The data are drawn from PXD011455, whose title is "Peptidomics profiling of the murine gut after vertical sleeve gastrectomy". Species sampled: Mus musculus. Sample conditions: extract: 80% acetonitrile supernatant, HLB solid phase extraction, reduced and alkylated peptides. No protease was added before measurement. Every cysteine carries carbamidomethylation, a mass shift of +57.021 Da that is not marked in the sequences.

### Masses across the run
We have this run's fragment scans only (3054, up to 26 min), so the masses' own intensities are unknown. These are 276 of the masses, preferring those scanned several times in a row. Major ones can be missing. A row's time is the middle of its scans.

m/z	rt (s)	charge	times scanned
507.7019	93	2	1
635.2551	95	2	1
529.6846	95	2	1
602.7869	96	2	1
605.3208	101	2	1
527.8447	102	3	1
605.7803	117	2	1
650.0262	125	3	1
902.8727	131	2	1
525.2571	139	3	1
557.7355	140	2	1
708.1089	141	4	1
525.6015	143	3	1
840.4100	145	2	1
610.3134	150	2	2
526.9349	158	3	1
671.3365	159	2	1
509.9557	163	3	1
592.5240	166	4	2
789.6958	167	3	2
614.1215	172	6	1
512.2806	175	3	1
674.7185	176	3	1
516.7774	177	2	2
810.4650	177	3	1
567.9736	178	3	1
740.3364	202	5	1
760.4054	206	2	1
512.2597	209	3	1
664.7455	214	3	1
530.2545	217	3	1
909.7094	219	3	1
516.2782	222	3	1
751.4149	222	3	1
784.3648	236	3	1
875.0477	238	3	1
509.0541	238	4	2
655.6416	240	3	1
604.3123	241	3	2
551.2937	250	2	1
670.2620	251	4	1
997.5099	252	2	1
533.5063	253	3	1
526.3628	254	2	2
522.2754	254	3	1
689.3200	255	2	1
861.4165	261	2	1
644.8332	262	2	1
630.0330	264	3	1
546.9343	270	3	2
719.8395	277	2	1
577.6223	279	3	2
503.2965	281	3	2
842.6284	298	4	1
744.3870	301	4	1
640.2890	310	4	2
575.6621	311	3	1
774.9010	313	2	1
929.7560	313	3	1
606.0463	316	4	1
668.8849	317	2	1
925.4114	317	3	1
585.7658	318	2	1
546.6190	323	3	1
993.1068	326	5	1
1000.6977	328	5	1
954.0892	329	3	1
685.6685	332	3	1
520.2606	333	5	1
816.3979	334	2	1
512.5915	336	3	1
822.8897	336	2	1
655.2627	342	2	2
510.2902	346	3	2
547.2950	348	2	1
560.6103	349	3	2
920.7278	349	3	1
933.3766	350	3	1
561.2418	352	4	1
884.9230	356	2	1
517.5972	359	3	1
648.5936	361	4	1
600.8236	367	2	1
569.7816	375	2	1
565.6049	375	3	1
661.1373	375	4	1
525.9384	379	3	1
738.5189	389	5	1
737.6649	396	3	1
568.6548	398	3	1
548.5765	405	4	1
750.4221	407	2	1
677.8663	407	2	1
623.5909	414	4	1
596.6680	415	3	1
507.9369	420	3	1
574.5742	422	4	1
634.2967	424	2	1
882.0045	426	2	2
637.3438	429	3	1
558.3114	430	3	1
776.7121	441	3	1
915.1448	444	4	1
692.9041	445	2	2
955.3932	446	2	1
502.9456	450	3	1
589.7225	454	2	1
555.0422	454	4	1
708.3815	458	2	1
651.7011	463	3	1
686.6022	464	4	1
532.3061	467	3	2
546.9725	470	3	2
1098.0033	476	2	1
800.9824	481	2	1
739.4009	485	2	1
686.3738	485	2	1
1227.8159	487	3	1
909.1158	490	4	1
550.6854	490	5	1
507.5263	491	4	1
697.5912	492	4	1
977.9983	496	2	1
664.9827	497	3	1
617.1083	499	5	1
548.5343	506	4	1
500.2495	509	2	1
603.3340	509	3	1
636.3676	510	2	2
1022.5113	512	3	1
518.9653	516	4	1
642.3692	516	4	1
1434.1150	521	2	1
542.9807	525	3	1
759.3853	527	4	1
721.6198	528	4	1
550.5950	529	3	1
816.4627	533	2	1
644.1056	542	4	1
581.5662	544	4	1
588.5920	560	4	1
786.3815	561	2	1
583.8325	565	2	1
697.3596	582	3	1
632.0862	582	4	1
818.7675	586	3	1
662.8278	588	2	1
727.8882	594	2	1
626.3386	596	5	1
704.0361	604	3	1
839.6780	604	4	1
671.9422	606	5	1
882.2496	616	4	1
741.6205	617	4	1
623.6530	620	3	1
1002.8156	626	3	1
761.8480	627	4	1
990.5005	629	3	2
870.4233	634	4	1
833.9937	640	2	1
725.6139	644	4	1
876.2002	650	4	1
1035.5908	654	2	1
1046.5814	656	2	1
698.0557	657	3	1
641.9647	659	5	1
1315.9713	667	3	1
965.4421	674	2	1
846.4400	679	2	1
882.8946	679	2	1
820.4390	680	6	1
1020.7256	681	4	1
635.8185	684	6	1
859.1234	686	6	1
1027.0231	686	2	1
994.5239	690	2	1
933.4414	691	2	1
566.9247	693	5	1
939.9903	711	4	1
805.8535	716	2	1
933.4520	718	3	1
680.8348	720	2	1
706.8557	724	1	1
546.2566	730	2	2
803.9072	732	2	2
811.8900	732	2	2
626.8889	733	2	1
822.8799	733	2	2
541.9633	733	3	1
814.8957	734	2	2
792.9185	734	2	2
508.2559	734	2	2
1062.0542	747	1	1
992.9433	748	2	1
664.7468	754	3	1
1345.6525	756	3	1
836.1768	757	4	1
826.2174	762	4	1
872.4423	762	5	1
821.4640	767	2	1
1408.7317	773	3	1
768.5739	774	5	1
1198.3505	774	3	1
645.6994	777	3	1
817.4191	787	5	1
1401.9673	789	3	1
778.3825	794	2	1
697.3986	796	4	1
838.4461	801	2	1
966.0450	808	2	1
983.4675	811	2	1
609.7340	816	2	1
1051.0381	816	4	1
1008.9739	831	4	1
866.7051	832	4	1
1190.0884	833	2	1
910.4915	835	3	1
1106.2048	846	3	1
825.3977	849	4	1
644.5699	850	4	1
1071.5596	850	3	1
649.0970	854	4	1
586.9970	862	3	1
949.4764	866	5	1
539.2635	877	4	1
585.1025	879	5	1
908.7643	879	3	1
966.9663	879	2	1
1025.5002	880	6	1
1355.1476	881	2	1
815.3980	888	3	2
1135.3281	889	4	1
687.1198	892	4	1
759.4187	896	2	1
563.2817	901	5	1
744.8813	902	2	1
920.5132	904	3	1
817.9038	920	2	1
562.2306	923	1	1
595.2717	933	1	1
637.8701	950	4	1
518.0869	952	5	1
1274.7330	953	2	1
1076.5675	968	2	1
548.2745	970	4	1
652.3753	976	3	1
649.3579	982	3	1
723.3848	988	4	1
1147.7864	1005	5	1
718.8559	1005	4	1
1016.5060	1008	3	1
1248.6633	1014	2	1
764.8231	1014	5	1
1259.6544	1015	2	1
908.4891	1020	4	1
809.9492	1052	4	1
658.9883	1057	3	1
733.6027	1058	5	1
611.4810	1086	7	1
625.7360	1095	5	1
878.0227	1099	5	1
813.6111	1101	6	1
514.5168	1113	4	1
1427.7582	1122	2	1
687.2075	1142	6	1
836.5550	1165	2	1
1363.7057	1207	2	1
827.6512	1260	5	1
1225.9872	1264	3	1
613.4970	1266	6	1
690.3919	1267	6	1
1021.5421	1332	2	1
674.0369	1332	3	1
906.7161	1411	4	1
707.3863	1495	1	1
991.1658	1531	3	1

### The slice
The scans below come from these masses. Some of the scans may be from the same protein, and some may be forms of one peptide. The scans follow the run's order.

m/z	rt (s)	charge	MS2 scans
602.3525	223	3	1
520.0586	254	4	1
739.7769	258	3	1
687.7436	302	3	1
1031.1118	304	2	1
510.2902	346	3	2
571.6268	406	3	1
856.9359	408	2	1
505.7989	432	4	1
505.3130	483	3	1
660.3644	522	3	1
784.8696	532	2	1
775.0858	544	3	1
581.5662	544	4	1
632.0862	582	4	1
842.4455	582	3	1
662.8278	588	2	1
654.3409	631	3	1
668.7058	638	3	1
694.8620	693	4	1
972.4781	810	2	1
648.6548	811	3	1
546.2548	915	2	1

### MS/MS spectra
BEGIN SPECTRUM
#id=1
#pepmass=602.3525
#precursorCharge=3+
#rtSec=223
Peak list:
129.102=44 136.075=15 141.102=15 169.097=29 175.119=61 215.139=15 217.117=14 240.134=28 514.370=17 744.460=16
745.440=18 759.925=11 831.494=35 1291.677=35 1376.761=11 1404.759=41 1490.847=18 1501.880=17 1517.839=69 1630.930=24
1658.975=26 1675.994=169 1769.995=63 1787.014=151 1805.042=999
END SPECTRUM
Best candidate: EIRRYQKSTELLIR, probability 99%
Protein: Histone H3.2 (H3c2, P84228) (or a close relative)
Fragment annotation: 136.08 imm. Y | 175.12 y1 | 215.14 a2 | 514.37 y4 | 744.46 y6 | 831.49 y7 | 1291.68 b10 | 1376.76 a11 | 1404.76 b11 | 1517.84 b12 | 1630.93 b13 | 1658.98 y13-NH3 | 1675.99 y13 | 1805.04 parent

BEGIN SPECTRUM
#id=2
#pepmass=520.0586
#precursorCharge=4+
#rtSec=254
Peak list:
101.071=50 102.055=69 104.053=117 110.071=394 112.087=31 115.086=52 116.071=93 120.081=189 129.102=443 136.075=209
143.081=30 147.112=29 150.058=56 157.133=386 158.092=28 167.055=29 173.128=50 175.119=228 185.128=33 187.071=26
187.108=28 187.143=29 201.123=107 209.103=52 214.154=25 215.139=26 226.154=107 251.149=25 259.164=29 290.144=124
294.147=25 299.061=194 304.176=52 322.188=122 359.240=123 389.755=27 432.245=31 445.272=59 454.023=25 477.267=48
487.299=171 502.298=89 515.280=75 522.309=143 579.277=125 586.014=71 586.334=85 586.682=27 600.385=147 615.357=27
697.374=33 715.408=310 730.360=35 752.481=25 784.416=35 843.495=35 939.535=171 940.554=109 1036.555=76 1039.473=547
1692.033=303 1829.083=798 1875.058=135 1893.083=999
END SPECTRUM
Best candidate: AIHAKRVTIM[Oxidation]PKDIQLAR, probability 99%
Protein: Histone H3.2 (H3c2, P84228) (or a close relative)
Fragment annotation: 101.07 imm. Q | 104.05 imm. M | 110.07 imm. H | 112.09 imm. R-NH3 | 157.13 a2 | 158.09 y1-NH3 | 173.13 internal VT-CO | 175.12 y1 | 185.13 b2 | 187.14 internal TI-CO | 201.12 internal VT | 209.10 internal HA | 215.14 internal TI | 226.15 internal PK | 251.15 internal IH | 304.18 b3-H2O | 322.19 b3 | 359.24 y3 | 487.30 y4 | 502.30 y17^4+ | 586.01 y15^3+ | 600.39 y5 | 715.41 y6 | 940.55 y8 | 1692.03 y15-CH4SO | 1829.08 y16-CH4SO | 1875.06 y16-H2O | 1893.08 y16

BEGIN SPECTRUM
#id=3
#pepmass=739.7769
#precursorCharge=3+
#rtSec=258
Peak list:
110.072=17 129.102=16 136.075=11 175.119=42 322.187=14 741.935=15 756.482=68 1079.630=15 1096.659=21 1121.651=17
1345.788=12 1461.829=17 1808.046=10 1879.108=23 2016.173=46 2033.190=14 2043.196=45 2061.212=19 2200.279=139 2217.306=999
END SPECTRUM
Relative to scan 2, the neutral mass is about 140.10 Da heavier. Recurring here: that scan's b3 and y1. Moved by the same mass: scan 2's y16 to 2033.19 (y17 here).
Best candidate: AIHAKRVTIMPKDIQLARR, probability 90%
Protein: Histone H3.2 (H3c2, P84228) (or a close relative)
Fragment annotation: 110.07 imm. H | 175.12 y1 | 322.19 b3 | 756.48 y6 | 1079.63 y9-NH3 | 1096.66 y9 | 1121.65 b10 | 1461.83 b13 | 1879.11 y16-NH3 | 2016.17 y17-NH3 | 2033.19 y17 | 2043.20 b18 | 2217.31 parent

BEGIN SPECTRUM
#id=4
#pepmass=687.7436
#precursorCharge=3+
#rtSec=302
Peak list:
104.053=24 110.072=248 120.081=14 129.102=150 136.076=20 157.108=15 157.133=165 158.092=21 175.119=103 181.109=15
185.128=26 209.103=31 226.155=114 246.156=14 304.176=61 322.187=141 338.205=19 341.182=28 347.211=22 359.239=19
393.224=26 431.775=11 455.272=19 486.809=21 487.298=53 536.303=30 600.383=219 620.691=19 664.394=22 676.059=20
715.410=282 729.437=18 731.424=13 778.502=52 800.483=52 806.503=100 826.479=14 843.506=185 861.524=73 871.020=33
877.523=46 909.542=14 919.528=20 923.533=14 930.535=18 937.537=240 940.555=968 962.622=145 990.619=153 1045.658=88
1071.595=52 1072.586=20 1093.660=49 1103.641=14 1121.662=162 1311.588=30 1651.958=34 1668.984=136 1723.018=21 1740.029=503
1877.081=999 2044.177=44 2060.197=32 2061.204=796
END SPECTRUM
Compared with scan 2, this peptide measures about 16.00 Da lighter. Shared peaks include scan 2's b2, b3, y1, y3, y4, y5, y6 and y8. Moved by the same mass: that scan's y16 to 1877.08.
Best candidate: AIHAKRVTIMPKDIQLAR, probability 99%
Protein: Histone H3.2 (H3c2, P84228) (or a close relative)
Fragment annotation: 104.05 imm. M | 110.07 imm. H | 157.11 y1-H2O | 157.13 a2 | 158.09 y1-NH3 | 175.12 y1 | 181.11 internal HA-CO | 185.13 b2 | 209.10 internal HA | 226.16 internal PK | 246.16 y2 | 304.18 b3-H2O | 322.19 b3 | 341.18 internal PKD | 359.24 y3 | 393.22 b4 | 486.81 b9-H2O^2+ | 487.30 y4 | 536.30 y9^2+ | 600.38 y5 | 715.41 y6 | 731.42 b13^2+ | 826.48 y7-NH3 | 843.51 y7 | 923.53 y8-NH3 | 930.54 y16-NH3^2+ | 940.56 y8 | 962.62 a9 | 990.62 b9 | 1071.60 y9 | 1093.66 a10 | 1103.64 b10-H2O | 1121.66 b10 | 1651.96 y14-NH3 | 1668.98 y14 | 1740.03 y15 | 1877.08 y16 | 2061.20 parent

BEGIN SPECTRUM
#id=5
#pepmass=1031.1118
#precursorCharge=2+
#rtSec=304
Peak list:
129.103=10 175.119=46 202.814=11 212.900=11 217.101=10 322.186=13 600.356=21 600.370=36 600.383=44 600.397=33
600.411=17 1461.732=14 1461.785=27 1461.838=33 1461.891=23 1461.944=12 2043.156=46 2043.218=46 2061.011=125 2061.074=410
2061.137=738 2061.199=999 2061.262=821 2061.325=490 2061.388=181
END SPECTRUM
Same neutral mass as scan 4, at another charge and at about the same time. The peaks in common include scan 4's b3, y1 and y5.
Best candidate: AIHAKRVTIMPKDIQLAR, probability 60%
Protein: Histone H3.2 (H3c2, P84228) (or a close relative), if the peptide is right
Fragment annotation: 175.12 y1 | 322.19 b3 | 600.38 y5 | 1461.84 b13 | 2061.20 parent

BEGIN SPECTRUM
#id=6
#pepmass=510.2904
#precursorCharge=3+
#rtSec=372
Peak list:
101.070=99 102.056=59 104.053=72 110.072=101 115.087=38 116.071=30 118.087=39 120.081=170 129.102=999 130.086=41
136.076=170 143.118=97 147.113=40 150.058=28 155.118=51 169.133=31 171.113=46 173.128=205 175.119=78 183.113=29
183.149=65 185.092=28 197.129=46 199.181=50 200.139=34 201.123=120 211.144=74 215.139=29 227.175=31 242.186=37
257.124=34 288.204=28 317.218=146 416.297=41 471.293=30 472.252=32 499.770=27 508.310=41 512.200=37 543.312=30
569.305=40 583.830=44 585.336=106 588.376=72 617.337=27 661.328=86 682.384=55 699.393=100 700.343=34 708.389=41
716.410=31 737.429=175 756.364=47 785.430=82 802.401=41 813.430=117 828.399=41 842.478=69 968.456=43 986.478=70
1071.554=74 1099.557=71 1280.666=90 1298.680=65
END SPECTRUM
Best candidate: ISVREPMQTGIKAV, probability 99%
Protein: ATP synthase F(1) complex subunit alpha, mitochondrial (Atp5f1a, Q03265)
Fragment annotation: 101.07 imm. Q | 102.06 imm. E | 104.05 imm. M | 118.09 y1 | 171.11 y2-H2O | 173.13 a2 | 183.11 b2-H2O | 201.12 b2 | 317.22 y3 | 472.25 internal SVRE | 585.34 b5 | 588.38 y6 | 682.38 b6 | 708.39 y13^2+ | 785.43 a7 | 813.43 b7 | 1099.56 b10

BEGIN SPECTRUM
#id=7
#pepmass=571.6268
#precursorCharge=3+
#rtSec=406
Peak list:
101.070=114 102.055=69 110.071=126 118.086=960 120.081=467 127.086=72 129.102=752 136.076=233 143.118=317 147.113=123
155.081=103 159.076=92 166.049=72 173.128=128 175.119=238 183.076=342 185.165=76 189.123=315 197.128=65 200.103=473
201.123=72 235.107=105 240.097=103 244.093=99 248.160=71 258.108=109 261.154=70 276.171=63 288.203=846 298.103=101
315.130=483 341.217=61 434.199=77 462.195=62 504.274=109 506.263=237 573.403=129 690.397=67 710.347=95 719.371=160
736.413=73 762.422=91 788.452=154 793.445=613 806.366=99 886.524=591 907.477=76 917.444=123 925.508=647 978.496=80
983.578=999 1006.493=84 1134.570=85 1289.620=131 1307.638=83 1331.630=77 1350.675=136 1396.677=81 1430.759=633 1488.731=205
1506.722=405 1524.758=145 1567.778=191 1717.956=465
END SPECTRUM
Best candidate: AQDFKTDLRFQSSAV, probability 99%
Protein: Histone H3.2 (H3c2, P84228) (or a close relative)
Fragment annotation: 101.07 imm. Q | 118.09 y1 | 120.08 imm. F | 183.08 b2-NH3 | 189.12 y2 | 200.10 b2 | 298.10 b3-NH3 | 315.13 b3 | 462.20 b4 | 710.35 b12-H2O^2+ | 806.37 b7 | 1350.68 b11 | 1506.72 b13-H2O | 1524.76 b13

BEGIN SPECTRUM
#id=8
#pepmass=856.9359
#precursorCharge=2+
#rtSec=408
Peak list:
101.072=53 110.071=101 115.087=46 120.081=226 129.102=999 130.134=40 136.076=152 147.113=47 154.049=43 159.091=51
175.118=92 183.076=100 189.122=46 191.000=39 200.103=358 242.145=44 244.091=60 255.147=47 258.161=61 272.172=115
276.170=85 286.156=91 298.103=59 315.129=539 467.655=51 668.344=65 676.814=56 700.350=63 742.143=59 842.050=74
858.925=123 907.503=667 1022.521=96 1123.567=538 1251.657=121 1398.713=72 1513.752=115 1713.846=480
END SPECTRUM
The same neutral mass as scan 7, at another charge and at about the same time. Shared peaks include scan 7's b2, b3 and y2.
Best candidate: AQDFKTDLRFQSSAV, probability 99%
Protein: Histone H3.2 (H3c2, P84228) (or a close relative)
Fragment annotation: 101.07 imm. Q | 120.08 imm. F | 183.08 b2-NH3 | 189.12 y2 | 200.10 b2 | 244.09 internal QD | 276.17 internal FK | 298.10 b3-NH3 | 315.13 b3 | 907.50 y8 | 1022.52 y9 | 1123.57 y10 | 1251.66 y11 | 1398.71 y12 | 1513.75 y13

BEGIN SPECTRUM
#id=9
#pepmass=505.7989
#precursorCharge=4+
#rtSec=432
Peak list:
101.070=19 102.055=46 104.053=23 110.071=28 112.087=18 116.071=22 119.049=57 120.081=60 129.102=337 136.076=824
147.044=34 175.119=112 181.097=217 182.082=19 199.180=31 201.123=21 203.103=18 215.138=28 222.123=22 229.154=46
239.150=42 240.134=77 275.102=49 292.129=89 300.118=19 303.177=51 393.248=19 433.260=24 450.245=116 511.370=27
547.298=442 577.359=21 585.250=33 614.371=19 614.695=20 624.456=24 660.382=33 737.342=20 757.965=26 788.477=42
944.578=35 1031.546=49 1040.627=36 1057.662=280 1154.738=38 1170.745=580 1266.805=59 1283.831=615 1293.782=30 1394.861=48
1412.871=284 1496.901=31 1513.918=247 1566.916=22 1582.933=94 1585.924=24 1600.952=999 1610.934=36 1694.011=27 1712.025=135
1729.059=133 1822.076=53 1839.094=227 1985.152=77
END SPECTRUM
Best candidate: YQKSTELLIRKLPFQR, probability 99%
Protein: Histone H3.2 (H3c2, P84228) (or a close relative)
Fragment annotation: 101.07 imm. Q | 102.06 imm. E | 112.09 imm. R-NH3 | 120.08 imm. F | 136.08 imm. Y | 175.12 y1 | 275.10 b2-NH3 | 292.13 b2 | 303.18 y2 | 450.25 y3 | 511.37 internal LIRK | 547.30 y4 | 577.36 y9-NH3^2+ | 660.38 y5 | 737.34 b6 | 788.48 y6 | 944.58 y7 | 1040.63 y8-NH3 | 1057.66 y8 | 1170.75 y9 | 1266.81 y10-NH3 | 1283.83 y10 | 1394.86 y11-H2O | 1412.87 y11 | 1496.90 y12-NH3 | 1513.92 y12 | 1582.93 y13-H2O | 1600.95 y13 | 1712.03 y14-NH3 | 1729.06 y14 | 1839.09 y15-H2O

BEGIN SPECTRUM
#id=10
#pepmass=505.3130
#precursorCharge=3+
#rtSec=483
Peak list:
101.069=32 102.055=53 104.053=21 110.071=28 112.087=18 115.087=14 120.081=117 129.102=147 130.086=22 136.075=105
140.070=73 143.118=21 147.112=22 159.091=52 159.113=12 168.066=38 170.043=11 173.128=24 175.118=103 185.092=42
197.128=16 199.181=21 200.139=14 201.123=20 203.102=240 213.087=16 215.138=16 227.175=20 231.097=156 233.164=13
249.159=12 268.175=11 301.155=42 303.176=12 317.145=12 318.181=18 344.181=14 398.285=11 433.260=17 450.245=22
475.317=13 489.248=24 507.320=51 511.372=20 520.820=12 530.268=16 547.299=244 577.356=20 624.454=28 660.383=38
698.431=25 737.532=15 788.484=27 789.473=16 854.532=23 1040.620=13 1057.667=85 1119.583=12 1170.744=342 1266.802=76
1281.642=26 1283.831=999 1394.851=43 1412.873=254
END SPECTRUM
Relative to scan 9, this peptide measures about 506.25 Da lighter. Shared peaks include scan 9's y3, y4, y5, y6, y8, y9, y10 and y11. Moved by the same mass: scan 9's b6 to 231.10 (b2 here).
Best candidate: TELLIRKLPFQR, probability 99%
Protein: Histone H3.2 (H3c2, P84228) (or a close relative)
Fragment annotation: 101.07 imm. Q | 102.06 imm. E | 112.09 imm. R-NH3 | 120.08 imm. F | 175.12 y1 | 199.18 internal LL-CO | 203.10 a2 | 213.09 b2-H2O | 227.18 internal LL | 231.10 b2 | 303.18 y2 | 344.18 b3 | 398.29 internal IRK | 450.25 y3 | 475.32 b8-H2O^2+ | 511.37 internal LIRK | 520.82 y8-NH3^2+ | 530.27 y4-NH3 | 547.30 y4 | 577.36 y9-NH3^2+ | 660.38 y5 | 698.43 y11-NH3^2+ | 788.48 y6 | 1057.67 y8 | 1170.74 y9 | 1266.80 y10-NH3 | 1283.83 y10 | 1394.85 y11-H2O | 1412.87 y11

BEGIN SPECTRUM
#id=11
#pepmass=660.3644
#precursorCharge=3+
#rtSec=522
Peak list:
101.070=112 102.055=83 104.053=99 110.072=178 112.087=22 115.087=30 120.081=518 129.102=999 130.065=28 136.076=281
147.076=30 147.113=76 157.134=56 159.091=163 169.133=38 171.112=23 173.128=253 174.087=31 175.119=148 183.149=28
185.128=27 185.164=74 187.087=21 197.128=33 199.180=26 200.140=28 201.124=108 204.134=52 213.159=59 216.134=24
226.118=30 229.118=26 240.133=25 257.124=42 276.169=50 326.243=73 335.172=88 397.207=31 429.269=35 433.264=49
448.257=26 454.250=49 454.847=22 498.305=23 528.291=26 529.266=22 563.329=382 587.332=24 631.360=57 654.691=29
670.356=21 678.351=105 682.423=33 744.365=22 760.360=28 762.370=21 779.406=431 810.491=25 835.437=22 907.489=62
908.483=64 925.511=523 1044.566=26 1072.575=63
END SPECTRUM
Best candidate: LVREIAQDFKTDLRFQ, probability 99%
Protein: Histone H3.2 (H3c2, P84228) (or a close relative)
Fragment annotation: 101.07 imm. Q | 102.06 imm. E | 112.09 imm. R-NH3 | 120.08 imm. F | 147.08 y1 | 157.13 internal IA-CO | 185.13 internal IA | 185.16 a2 | 201.12 internal DL-CO | 213.16 b2 | 229.12 internal DL | 276.17 internal FK | 454.25 y7^2+ | 498.31 b4 | 563.33 y4 | 654.69 parent-NH3^3+ | 678.35 y5 | 682.42 b6 | 762.37 y6-NH3 | 779.41 y6 | 810.49 b7 | 907.49 y7 | 908.48 b8-NH3 | 925.51 b8 | 1072.58 b9

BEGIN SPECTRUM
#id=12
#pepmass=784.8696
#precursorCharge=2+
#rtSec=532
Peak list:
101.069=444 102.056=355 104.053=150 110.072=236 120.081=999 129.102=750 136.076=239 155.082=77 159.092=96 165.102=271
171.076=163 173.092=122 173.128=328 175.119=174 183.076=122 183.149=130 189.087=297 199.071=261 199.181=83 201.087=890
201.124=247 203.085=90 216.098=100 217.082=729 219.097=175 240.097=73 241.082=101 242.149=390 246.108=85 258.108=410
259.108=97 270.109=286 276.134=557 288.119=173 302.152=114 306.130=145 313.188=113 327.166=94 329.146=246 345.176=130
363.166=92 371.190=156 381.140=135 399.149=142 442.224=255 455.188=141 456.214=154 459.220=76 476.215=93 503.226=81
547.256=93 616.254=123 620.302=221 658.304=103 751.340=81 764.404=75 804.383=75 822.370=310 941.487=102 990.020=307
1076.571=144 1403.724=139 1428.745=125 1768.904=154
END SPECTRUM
Best candidate: FQSSAVMALQEASEA, probability 99%
Protein: Histone H3.2 (H3c2, P84228)
Fragment annotation: 102.06 imm. E | 104.05 imm. M | 120.08 imm. F | 201.09 y2-H2O | 219.10 y2 | 246.11 internal SSA | 259.11 b2-NH3 | 276.13 b2 | 288.12 y3-H2O | 302.15 internal AVM | 306.13 y3 | 313.19 internal ALQ | 329.15 internal QEA | 345.18 internal SSAV | 363.17 b3 | 371.19 internal LQE | 503.23 b5-H2O | 616.25 y6-H2O | 620.30 b6 | 751.34 b7 | 804.38 b8-H2O | 822.37 b8

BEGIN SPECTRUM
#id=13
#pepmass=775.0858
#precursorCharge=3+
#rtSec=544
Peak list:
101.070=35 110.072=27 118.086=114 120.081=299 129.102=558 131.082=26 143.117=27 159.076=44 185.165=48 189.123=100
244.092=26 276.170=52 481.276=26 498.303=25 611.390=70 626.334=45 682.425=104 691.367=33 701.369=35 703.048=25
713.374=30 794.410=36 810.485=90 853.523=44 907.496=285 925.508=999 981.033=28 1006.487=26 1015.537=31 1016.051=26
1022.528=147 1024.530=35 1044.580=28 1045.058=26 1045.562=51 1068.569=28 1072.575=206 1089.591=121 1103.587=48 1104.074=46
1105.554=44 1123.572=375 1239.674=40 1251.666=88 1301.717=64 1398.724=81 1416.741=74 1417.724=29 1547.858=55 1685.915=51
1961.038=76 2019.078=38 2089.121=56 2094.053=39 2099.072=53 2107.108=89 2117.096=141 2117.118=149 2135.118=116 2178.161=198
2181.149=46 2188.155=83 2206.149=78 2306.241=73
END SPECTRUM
Relative to scan 11, this peptide measures about 344.16 Da heavier. Recurring here: scan 11's b4, b6, b7, b8 and b9. Shifted by that mass, divided by the ion's charge: that scan's y4 to 907.50 (y8 here), y5 to 1022.53 (y9 here), y6 to 1123.57 (y10 here), y7 to 1251.67 (y11 here), y7^2+ to 626.33 (y11^2+ here).
Best candidate: LVREIAQDFKTDLRFQSSAV, probability 99%
Protein: Histone H3.2 (H3c2, P84228) (or a close relative)
Fragment annotation: 101.07 imm. Q | 118.09 y1 | 120.08 imm. F | 131.08 internal SA-CO | 159.08 internal SA | 185.17 a2 | 189.12 y2 | 244.09 internal QD | 276.17 internal FK | 481.28 b4-NH3 | 498.30 b4 | 611.39 b5 | 626.33 y11^2+ | 682.43 b6 | 691.37 y12-NH3^2+ | 794.41 y7 | 810.49 b7 | 907.50 y8 | 925.51 b8 | 981.03 b16^2+ | 1015.54 b17-H2O^2+ | 1016.05 b17-NH3^2+ | 1022.53 y9 | 1024.53 b17^2+ | 1044.58 a9 | 1072.58 b9 | 1103.59 b19^2+ | 1105.55 y10-H2O | 1123.57 y10 | 1251.67 y11 | 1301.72 b11 | 1398.72 y12 | 1416.74 b12 | 1685.92 b14 | 1961.04 b16 | 2094.05 y18-NH3 | 2117.12 b18-H2O | 2135.12 b18 | 2178.16 a19 | 2188.16 b19-H2O | 2206.15 b19

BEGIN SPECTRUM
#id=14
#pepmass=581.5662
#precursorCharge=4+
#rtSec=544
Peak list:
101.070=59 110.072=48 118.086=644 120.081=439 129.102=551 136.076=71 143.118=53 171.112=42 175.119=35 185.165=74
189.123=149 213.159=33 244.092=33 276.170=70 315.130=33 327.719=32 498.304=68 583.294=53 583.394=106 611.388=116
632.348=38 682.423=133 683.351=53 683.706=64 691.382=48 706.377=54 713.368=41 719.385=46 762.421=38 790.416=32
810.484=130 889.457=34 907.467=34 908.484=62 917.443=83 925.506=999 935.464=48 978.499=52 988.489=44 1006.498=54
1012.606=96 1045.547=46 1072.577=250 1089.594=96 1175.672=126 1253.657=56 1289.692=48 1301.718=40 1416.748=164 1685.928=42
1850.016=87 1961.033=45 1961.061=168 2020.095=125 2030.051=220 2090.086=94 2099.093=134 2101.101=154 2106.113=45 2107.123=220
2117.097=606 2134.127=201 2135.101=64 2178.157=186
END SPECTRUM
Same neutral mass as scan 13, at another charge and at about the same time. The peaks in common include scan 13's b9, b11, b12, b14, b16, b18, y1 and y2.
Best candidate: LVREIAQDFKTDLRFQSSAV, probability 99%
Protein: Histone H3.2 (H3c2, P84228) (or a close relative)
Fragment annotation: 101.07 imm. Q | 118.09 y1 | 120.08 imm. F | 171.11 y2-H2O | 185.17 a2 | 189.12 y2 | 213.16 b2 | 244.09 internal QD | 276.17 internal FK | 315.13 internal AQD | 498.30 b4 | 583.39 a5 | 611.39 b5 | 682.42 b6 | 810.48 b7 | 908.48 b8-NH3 | 925.51 b8 | 1072.58 b9 | 1301.72 b11 | 1416.75 b12 | 1685.93 b14 | 1961.06 b16 | 2107.12 a18 | 2117.10 b18-H2O | 2135.10 b18

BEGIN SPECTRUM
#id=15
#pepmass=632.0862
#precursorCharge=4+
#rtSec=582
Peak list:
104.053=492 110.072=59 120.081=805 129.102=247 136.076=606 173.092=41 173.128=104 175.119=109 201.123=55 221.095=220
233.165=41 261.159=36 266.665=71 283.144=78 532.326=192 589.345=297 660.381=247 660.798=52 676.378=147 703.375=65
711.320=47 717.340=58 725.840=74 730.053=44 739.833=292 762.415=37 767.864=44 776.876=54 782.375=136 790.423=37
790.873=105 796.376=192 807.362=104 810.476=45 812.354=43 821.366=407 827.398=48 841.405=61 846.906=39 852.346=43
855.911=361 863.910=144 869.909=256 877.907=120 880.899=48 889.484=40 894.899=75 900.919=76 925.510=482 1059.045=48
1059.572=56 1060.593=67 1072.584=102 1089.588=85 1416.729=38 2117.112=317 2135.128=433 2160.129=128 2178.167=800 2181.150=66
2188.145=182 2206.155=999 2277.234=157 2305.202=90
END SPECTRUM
Relative to scan 14, this peptide measures about 202.08 Da heavier. Recurring here: scan 14's b7, b8, b9, b12 and b18.
Best candidate: LVREIAQDFKTDLRFQSSAVMA, probability 90%
Protein: Histone H3.2 (H3c2, P84228) (or a close relative)
Fragment annotation: 104.05 imm. M | 120.08 imm. F | 221.10 y2 | 810.48 b7 | 925.51 b8 | 1059.05 b18-H2O^2+ | 1059.57 b18-NH3^2+ | 1072.58 b9 | 1416.73 b12 | 2117.11 b18-H2O | 2135.13 b18 | 2178.17 a19 | 2188.15 b19-H2O | 2206.16 b19 | 2277.23 a20 | 2305.20 b20

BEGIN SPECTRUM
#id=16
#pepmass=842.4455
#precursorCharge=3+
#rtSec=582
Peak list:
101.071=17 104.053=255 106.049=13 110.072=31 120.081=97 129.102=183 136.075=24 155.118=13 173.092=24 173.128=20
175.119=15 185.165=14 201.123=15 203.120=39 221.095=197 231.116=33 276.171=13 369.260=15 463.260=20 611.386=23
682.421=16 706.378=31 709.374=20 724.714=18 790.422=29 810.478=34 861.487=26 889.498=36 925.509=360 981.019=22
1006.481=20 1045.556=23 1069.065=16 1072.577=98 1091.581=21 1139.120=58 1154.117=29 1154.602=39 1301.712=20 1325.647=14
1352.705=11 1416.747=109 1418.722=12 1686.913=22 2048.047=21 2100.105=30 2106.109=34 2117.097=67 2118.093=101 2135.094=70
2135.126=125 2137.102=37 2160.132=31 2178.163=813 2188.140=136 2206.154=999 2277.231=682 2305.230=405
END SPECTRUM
The same neutral mass as scan 15, at another charge and at about the same time. Recurring here: that scan's b7, b8, b9, b12, b18, b19, b20 and y2.
Best candidate: LVREIAQDFKTDLRFQSSAVMA, probability 99%
Protein: Histone H3.2 (H3c2, P84228) (or a close relative)
Fragment annotation: 101.07 imm. Q | 104.05 imm. M | 120.08 imm. F | 185.17 a2 | 203.12 internal VM-CO | 221.10 y2 | 231.12 internal VM | 276.17 internal FK | 369.26 b3 | 463.26 b8^2+ | 611.39 b5 | 682.42 b6 | 810.48 b7 | 925.51 b8 | 1072.58 b9 | 1301.71 b11 | 1325.65 y12 | 1416.75 b12 | 2117.10 b18-H2O | 2118.09 b18-NH3 | 2135.13 b18 | 2178.16 a19 | 2188.14 b19-H2O | 2206.15 b19 | 2277.23 a20 | 2305.23 b20

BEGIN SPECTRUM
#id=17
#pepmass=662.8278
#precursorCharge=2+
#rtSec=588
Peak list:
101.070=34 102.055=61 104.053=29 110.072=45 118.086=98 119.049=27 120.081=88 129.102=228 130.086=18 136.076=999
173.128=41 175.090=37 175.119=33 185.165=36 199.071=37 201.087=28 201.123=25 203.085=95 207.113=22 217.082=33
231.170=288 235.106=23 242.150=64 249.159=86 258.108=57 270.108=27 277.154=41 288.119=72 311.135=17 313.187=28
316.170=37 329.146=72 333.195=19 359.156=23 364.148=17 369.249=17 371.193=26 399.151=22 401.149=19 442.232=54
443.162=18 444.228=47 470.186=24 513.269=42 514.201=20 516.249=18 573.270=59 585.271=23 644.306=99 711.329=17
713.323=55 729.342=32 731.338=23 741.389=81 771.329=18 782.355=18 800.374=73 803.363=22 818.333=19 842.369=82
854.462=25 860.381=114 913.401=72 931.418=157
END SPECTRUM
Best candidate: MALQEASEAYLV, probability 99%
Protein: Histone H3.2 (H3c2, P84228)
Fragment annotation: 101.07 imm. Q | 102.06 imm. E | 104.05 imm. M | 118.09 y1 | 136.08 imm. Y | 175.09 a2 | 199.07 internal SE-H2O | 201.09 internal EA | 203.09 b2 | 207.11 internal AY-CO | 217.08 internal SE | 231.17 y2 | 235.11 internal AY | 242.15 internal LQ | 249.16 internal YL-CO | 258.11 internal QE | 270.11 internal EAS-H2O | 277.15 internal YL | 288.12 internal EAS | 311.14 internal QEA-H2O | 313.19 internal ALQ | 316.17 b3 | 329.15 internal QEA | 359.16 internal ASEA | 364.15 internal EAY | 371.19 internal LQE | 442.23 internal ALQE | 444.23 b4 | 573.27 b5 | 644.31 b6 | 713.32 b7-H2O | 731.34 b7 | 842.37 b8-H2O | 860.38 b8 | 913.40 b9-H2O | 931.42 b9

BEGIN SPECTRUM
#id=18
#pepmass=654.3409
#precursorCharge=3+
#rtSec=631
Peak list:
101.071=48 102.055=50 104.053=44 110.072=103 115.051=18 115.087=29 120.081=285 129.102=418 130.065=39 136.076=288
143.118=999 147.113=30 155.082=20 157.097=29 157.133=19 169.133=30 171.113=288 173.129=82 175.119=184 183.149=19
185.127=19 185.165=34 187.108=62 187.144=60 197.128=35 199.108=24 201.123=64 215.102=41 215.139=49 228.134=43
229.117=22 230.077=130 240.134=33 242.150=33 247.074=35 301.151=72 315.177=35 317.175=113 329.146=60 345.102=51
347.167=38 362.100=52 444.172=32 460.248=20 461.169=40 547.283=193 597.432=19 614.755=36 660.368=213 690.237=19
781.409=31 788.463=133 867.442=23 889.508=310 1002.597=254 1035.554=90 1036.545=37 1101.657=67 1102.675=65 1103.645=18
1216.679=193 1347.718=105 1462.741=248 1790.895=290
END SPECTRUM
Best candidate: AVGGDVDMDVLTKISLGDR, probability 99%
Protein: Collagen alpha-2(VI) chain (Col6a2, Q02788)
Fragment annotation: 104.05 imm. M | 115.05 internal GG | 129.10 internal VG-CO | 143.12 a2 | 157.10 internal VG | 171.11 b2 | 173.13 internal IS-CO | 175.12 y1 | 187.11 internal DV-CO | 187.14 internal LT-CO | 197.13 internal LT-H2O | 201.12 internal IS | 215.10 internal DV | 215.14 internal LT | 228.13 b3 | 230.08 internal GGD | 247.07 internal DM | 329.15 internal VGGD | 347.17 y3 | 362.10 internal DMD | 460.25 y4 | 461.17 internal DVDM | 547.28 y5 | 660.37 y6 | 781.41 y14^2+ | 788.46 y7 | 867.44 y16^2+ | 889.51 y8 | 1002.60 y9 | 1101.66 y10 | 1216.68 y11 | 1347.72 y12 | 1462.74 y13 | 1790.90 y17

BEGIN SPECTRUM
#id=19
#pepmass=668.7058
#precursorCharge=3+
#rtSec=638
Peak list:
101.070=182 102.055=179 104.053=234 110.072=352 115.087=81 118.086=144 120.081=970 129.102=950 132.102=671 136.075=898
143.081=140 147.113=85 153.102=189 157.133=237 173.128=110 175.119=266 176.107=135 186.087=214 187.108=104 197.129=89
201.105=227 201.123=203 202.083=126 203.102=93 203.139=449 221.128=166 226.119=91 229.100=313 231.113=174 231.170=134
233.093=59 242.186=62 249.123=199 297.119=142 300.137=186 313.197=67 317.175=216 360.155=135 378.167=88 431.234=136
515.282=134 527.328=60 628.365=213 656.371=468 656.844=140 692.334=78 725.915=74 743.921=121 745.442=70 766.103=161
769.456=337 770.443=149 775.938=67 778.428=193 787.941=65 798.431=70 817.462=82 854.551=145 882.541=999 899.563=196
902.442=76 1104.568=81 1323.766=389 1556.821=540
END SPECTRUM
Best candidate: GVRLTELLKQGQYSPMAI, probability 99%
Protein: ATP synthase F(1) complex subunit alpha, mitochondrial (Atp5f1a, Q03265)
Fragment annotation: 101.07 imm. Q | 102.06 imm. E | 104.05 imm. M | 129.10 a2 | 132.10 y1 | 136.08 imm. Y | 186.09 internal QG | 201.11 internal PM-CO | 203.14 y2 | 229.10 internal PM | 242.19 internal LK | 300.14 internal PMA | 313.20 b3 | 431.23 y4 | 527.33 b5 | 656.37 b6 | 743.92 b13^2+ | 769.46 b7 | 778.43 b14-H2O^2+ | 882.54 b8 | 1323.77 b12 | 1556.82 b14-NH3

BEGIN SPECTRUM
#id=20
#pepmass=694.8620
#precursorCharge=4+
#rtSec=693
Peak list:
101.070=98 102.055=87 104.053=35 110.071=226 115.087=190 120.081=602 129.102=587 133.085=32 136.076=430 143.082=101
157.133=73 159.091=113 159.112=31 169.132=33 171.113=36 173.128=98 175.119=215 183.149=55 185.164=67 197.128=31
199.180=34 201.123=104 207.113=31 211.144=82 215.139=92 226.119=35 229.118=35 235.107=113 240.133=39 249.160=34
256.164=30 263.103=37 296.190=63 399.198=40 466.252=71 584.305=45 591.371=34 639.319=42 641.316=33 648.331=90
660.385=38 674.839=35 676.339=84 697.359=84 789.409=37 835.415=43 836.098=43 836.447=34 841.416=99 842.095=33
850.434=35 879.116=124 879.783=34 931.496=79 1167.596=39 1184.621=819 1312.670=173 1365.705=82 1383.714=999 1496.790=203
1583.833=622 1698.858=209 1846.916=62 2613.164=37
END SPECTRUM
Best candidate: AAIFREKDFDSLAQPSFFDRFIR, probability 99%
Protein: Collagen alpha-2(VI) chain (Col6a2, Q02788)
Fragment annotation: 101.07 imm. Q | 102.06 imm. E | 115.09 a2 | 120.08 imm. F | 143.08 b2 | 173.13 internal SL-CO | 175.12 y1 | 201.12 internal SL | 207.11 internal SF-CO | 226.12 internal QP | 235.11 internal SF | 256.16 b3 | 263.10 internal DF | 296.19 y4^2+ | 466.25 b8^2+ | 584.31 y9-NH3^2+ | 591.37 y4 | 648.33 y10-NH3^2+ | 697.36 b12^2+ | 836.45 y6-NH3 | 841.42 y14-NH3^2+ | 931.50 b8 | 1167.60 y9-NH3 | 1184.62 y9 | 1312.67 y10 | 1365.71 y11-H2O | 1383.71 y11 | 1496.79 y12 | 1583.83 y13 | 1698.86 y14

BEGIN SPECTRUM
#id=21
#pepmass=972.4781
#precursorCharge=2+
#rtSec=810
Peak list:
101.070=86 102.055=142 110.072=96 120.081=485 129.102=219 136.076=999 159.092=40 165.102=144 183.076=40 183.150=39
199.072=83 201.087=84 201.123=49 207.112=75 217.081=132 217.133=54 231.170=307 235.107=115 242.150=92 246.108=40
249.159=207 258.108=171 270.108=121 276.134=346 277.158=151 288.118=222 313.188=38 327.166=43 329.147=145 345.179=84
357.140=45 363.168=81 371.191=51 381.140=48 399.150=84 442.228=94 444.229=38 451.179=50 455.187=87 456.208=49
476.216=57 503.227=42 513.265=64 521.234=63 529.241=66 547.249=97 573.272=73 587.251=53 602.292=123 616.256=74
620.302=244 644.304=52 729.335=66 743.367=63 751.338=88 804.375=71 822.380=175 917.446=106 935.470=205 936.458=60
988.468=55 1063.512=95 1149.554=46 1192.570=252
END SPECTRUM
Relative to scan 12, this peptide measures about 375.22 Da heavier. The peaks in common include scan 12's b2, b3, b6, b7 and b8.
Best candidate: FQSSAVMALQEASEAYLV, probability 99%
Protein: Histone H3.2 (H3c2, P84228)
Fragment annotation: 101.07 imm. Q | 102.06 imm. E | 120.08 imm. F | 136.08 imm. Y | 183.08 internal EA-H2O | 199.07 internal SE-H2O | 201.09 internal EA | 207.11 internal AY-CO | 217.08 internal SE | 231.17 y2 | 235.11 internal AY | 242.15 internal LQ | 246.11 internal SSA | 258.11 internal QE | 270.11 internal EAS-H2O | 276.13 b2 | 288.12 internal EAS | 313.19 internal ALQ | 329.15 internal QEA | 345.18 internal SSAV | 363.17 b3 | 371.19 internal LQE | 442.23 internal ALQE | 444.23 internal MALQ | 451.18 internal SEAY | 503.23 b5-H2O | 521.23 b5 | 602.29 b6-H2O | 620.30 b6 | 751.34 b7 | 804.38 b8-H2O | 822.38 b8 | 917.45 b9-H2O | 935.47 b9 | 1063.51 b10 | 1192.57 b11

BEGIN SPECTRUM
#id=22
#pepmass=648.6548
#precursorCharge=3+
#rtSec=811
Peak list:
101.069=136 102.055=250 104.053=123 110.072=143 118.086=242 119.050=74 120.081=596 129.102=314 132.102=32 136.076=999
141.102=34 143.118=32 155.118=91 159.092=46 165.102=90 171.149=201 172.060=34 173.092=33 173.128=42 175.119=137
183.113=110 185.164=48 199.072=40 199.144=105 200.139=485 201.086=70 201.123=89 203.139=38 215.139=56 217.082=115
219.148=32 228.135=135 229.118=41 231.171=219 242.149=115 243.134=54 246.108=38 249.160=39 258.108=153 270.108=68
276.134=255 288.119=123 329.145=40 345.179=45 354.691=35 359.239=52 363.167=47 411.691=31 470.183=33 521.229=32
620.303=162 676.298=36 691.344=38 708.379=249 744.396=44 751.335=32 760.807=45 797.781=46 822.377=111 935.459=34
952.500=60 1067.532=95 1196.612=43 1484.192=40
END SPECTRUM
The same neutral mass as scan 21, in a different charge state and at about the same time. The peaks in common include that scan's b2, b3, b5, b6, b7, b8, b9 and y2.
Best candidate: FQSSAVMALQEASEAYLV, probability 99%
Protein: Histone H3.2 (H3c2, P84228)
Fragment annotation: 101.07 imm. Q | 102.06 imm. E | 104.05 imm. M | 118.09 y1 | 120.08 imm. F | 136.08 imm. Y | 231.17 y2 | 246.11 internal SSA | 270.11 internal EAS-H2O | 276.13 b2 | 288.12 internal EAS | 329.15 internal QEA | 345.18 internal SSAV | 363.17 b3 | 521.23 b5 | 620.30 b6 | 751.34 b7 | 822.38 b8 | 935.46 b9

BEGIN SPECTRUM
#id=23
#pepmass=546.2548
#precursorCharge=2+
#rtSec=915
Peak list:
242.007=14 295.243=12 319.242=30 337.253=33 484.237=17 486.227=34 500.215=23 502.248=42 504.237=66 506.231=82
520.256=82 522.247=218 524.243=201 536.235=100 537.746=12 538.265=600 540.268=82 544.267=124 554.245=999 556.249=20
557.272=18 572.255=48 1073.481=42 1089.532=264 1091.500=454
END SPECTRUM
Best candidate: not identified

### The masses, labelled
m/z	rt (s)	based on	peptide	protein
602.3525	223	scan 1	EIRRYQKSTELLIR	H3c2 (or a close relative)
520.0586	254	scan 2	AIHAKRVTIM[Oxidation]PKDIQLAR	H3c2 (or a close relative)
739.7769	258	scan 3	AIHAKRVTIMPKDIQLARR	H3c2 (or a close relative)
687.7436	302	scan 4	AIHAKRVTIMPKDIQLAR	H3c2 (or a close relative)
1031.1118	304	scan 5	AIHAKRVTIMPKDIQLAR (uncertain)	H3c2 (or a close relative), if the peptide is right
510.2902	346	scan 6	ISVREPMQTGIKAV	Atp5f1a
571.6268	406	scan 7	AQDFKTDLRFQSSAV	H3c2 (or a close relative)
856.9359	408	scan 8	AQDFKTDLRFQSSAV	H3c2 (or a close relative)
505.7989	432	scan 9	YQKSTELLIRKLPFQR	H3c2 (or a close relative)
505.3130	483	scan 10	TELLIRKLPFQR	H3c2 (or a close relative)
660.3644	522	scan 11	LVREIAQDFKTDLRFQ	H3c2 (or a close relative)
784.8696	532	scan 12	FQSSAVMALQEASEA	H3c2
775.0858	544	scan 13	LVREIAQDFKTDLRFQSSAV	H3c2 (or a close relative)
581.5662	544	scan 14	LVREIAQDFKTDLRFQSSAV	H3c2 (or a close relative)
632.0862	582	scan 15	LVREIAQDFKTDLRFQSSAVMA	H3c2 (or a close relative)
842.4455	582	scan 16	LVREIAQDFKTDLRFQSSAVMA	H3c2 (or a close relative)
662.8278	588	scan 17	MALQEASEAYLV	H3c2
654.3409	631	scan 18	AVGGDVDMDVLTKISLGDR	Col6a2
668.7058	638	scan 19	GVRLTELLKQGQYSPMAI	Atp5f1a
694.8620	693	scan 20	AAIFREKDFDSLAQPSFFDRFIR	Col6a2
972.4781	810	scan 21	FQSSAVMALQEASEAYLV	H3c2
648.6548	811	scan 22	FQSSAVMALQEASEAYLV	H3c2
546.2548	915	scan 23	unknown	-

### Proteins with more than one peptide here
- Scans 1, 2, 3, 4, 7, 8, 9, 10, 11, 12, 13, 14, 15, 16, 17, 21 and 22: 12 peptides of Histone H3.2 (H3c2, P84228). These scans cover residues 51-102 and 112-130 of its 136 residues. 9 of the peptides could also come from a close relative. Scan 5 may belong here too.
- Scans 6 and 19: 2 peptides of ATP synthase F(1) complex subunit alpha, mitochondrial (Atp5f1a, Q03265). These scans cover residues 183-196 and 464-481 of its 553 residues.
- Scans 18 and 20: 2 peptides of Collagen alpha-2(VI) chain (Col6a2, Q02788). These scans cover residues 990-1031 of its 1034 residues.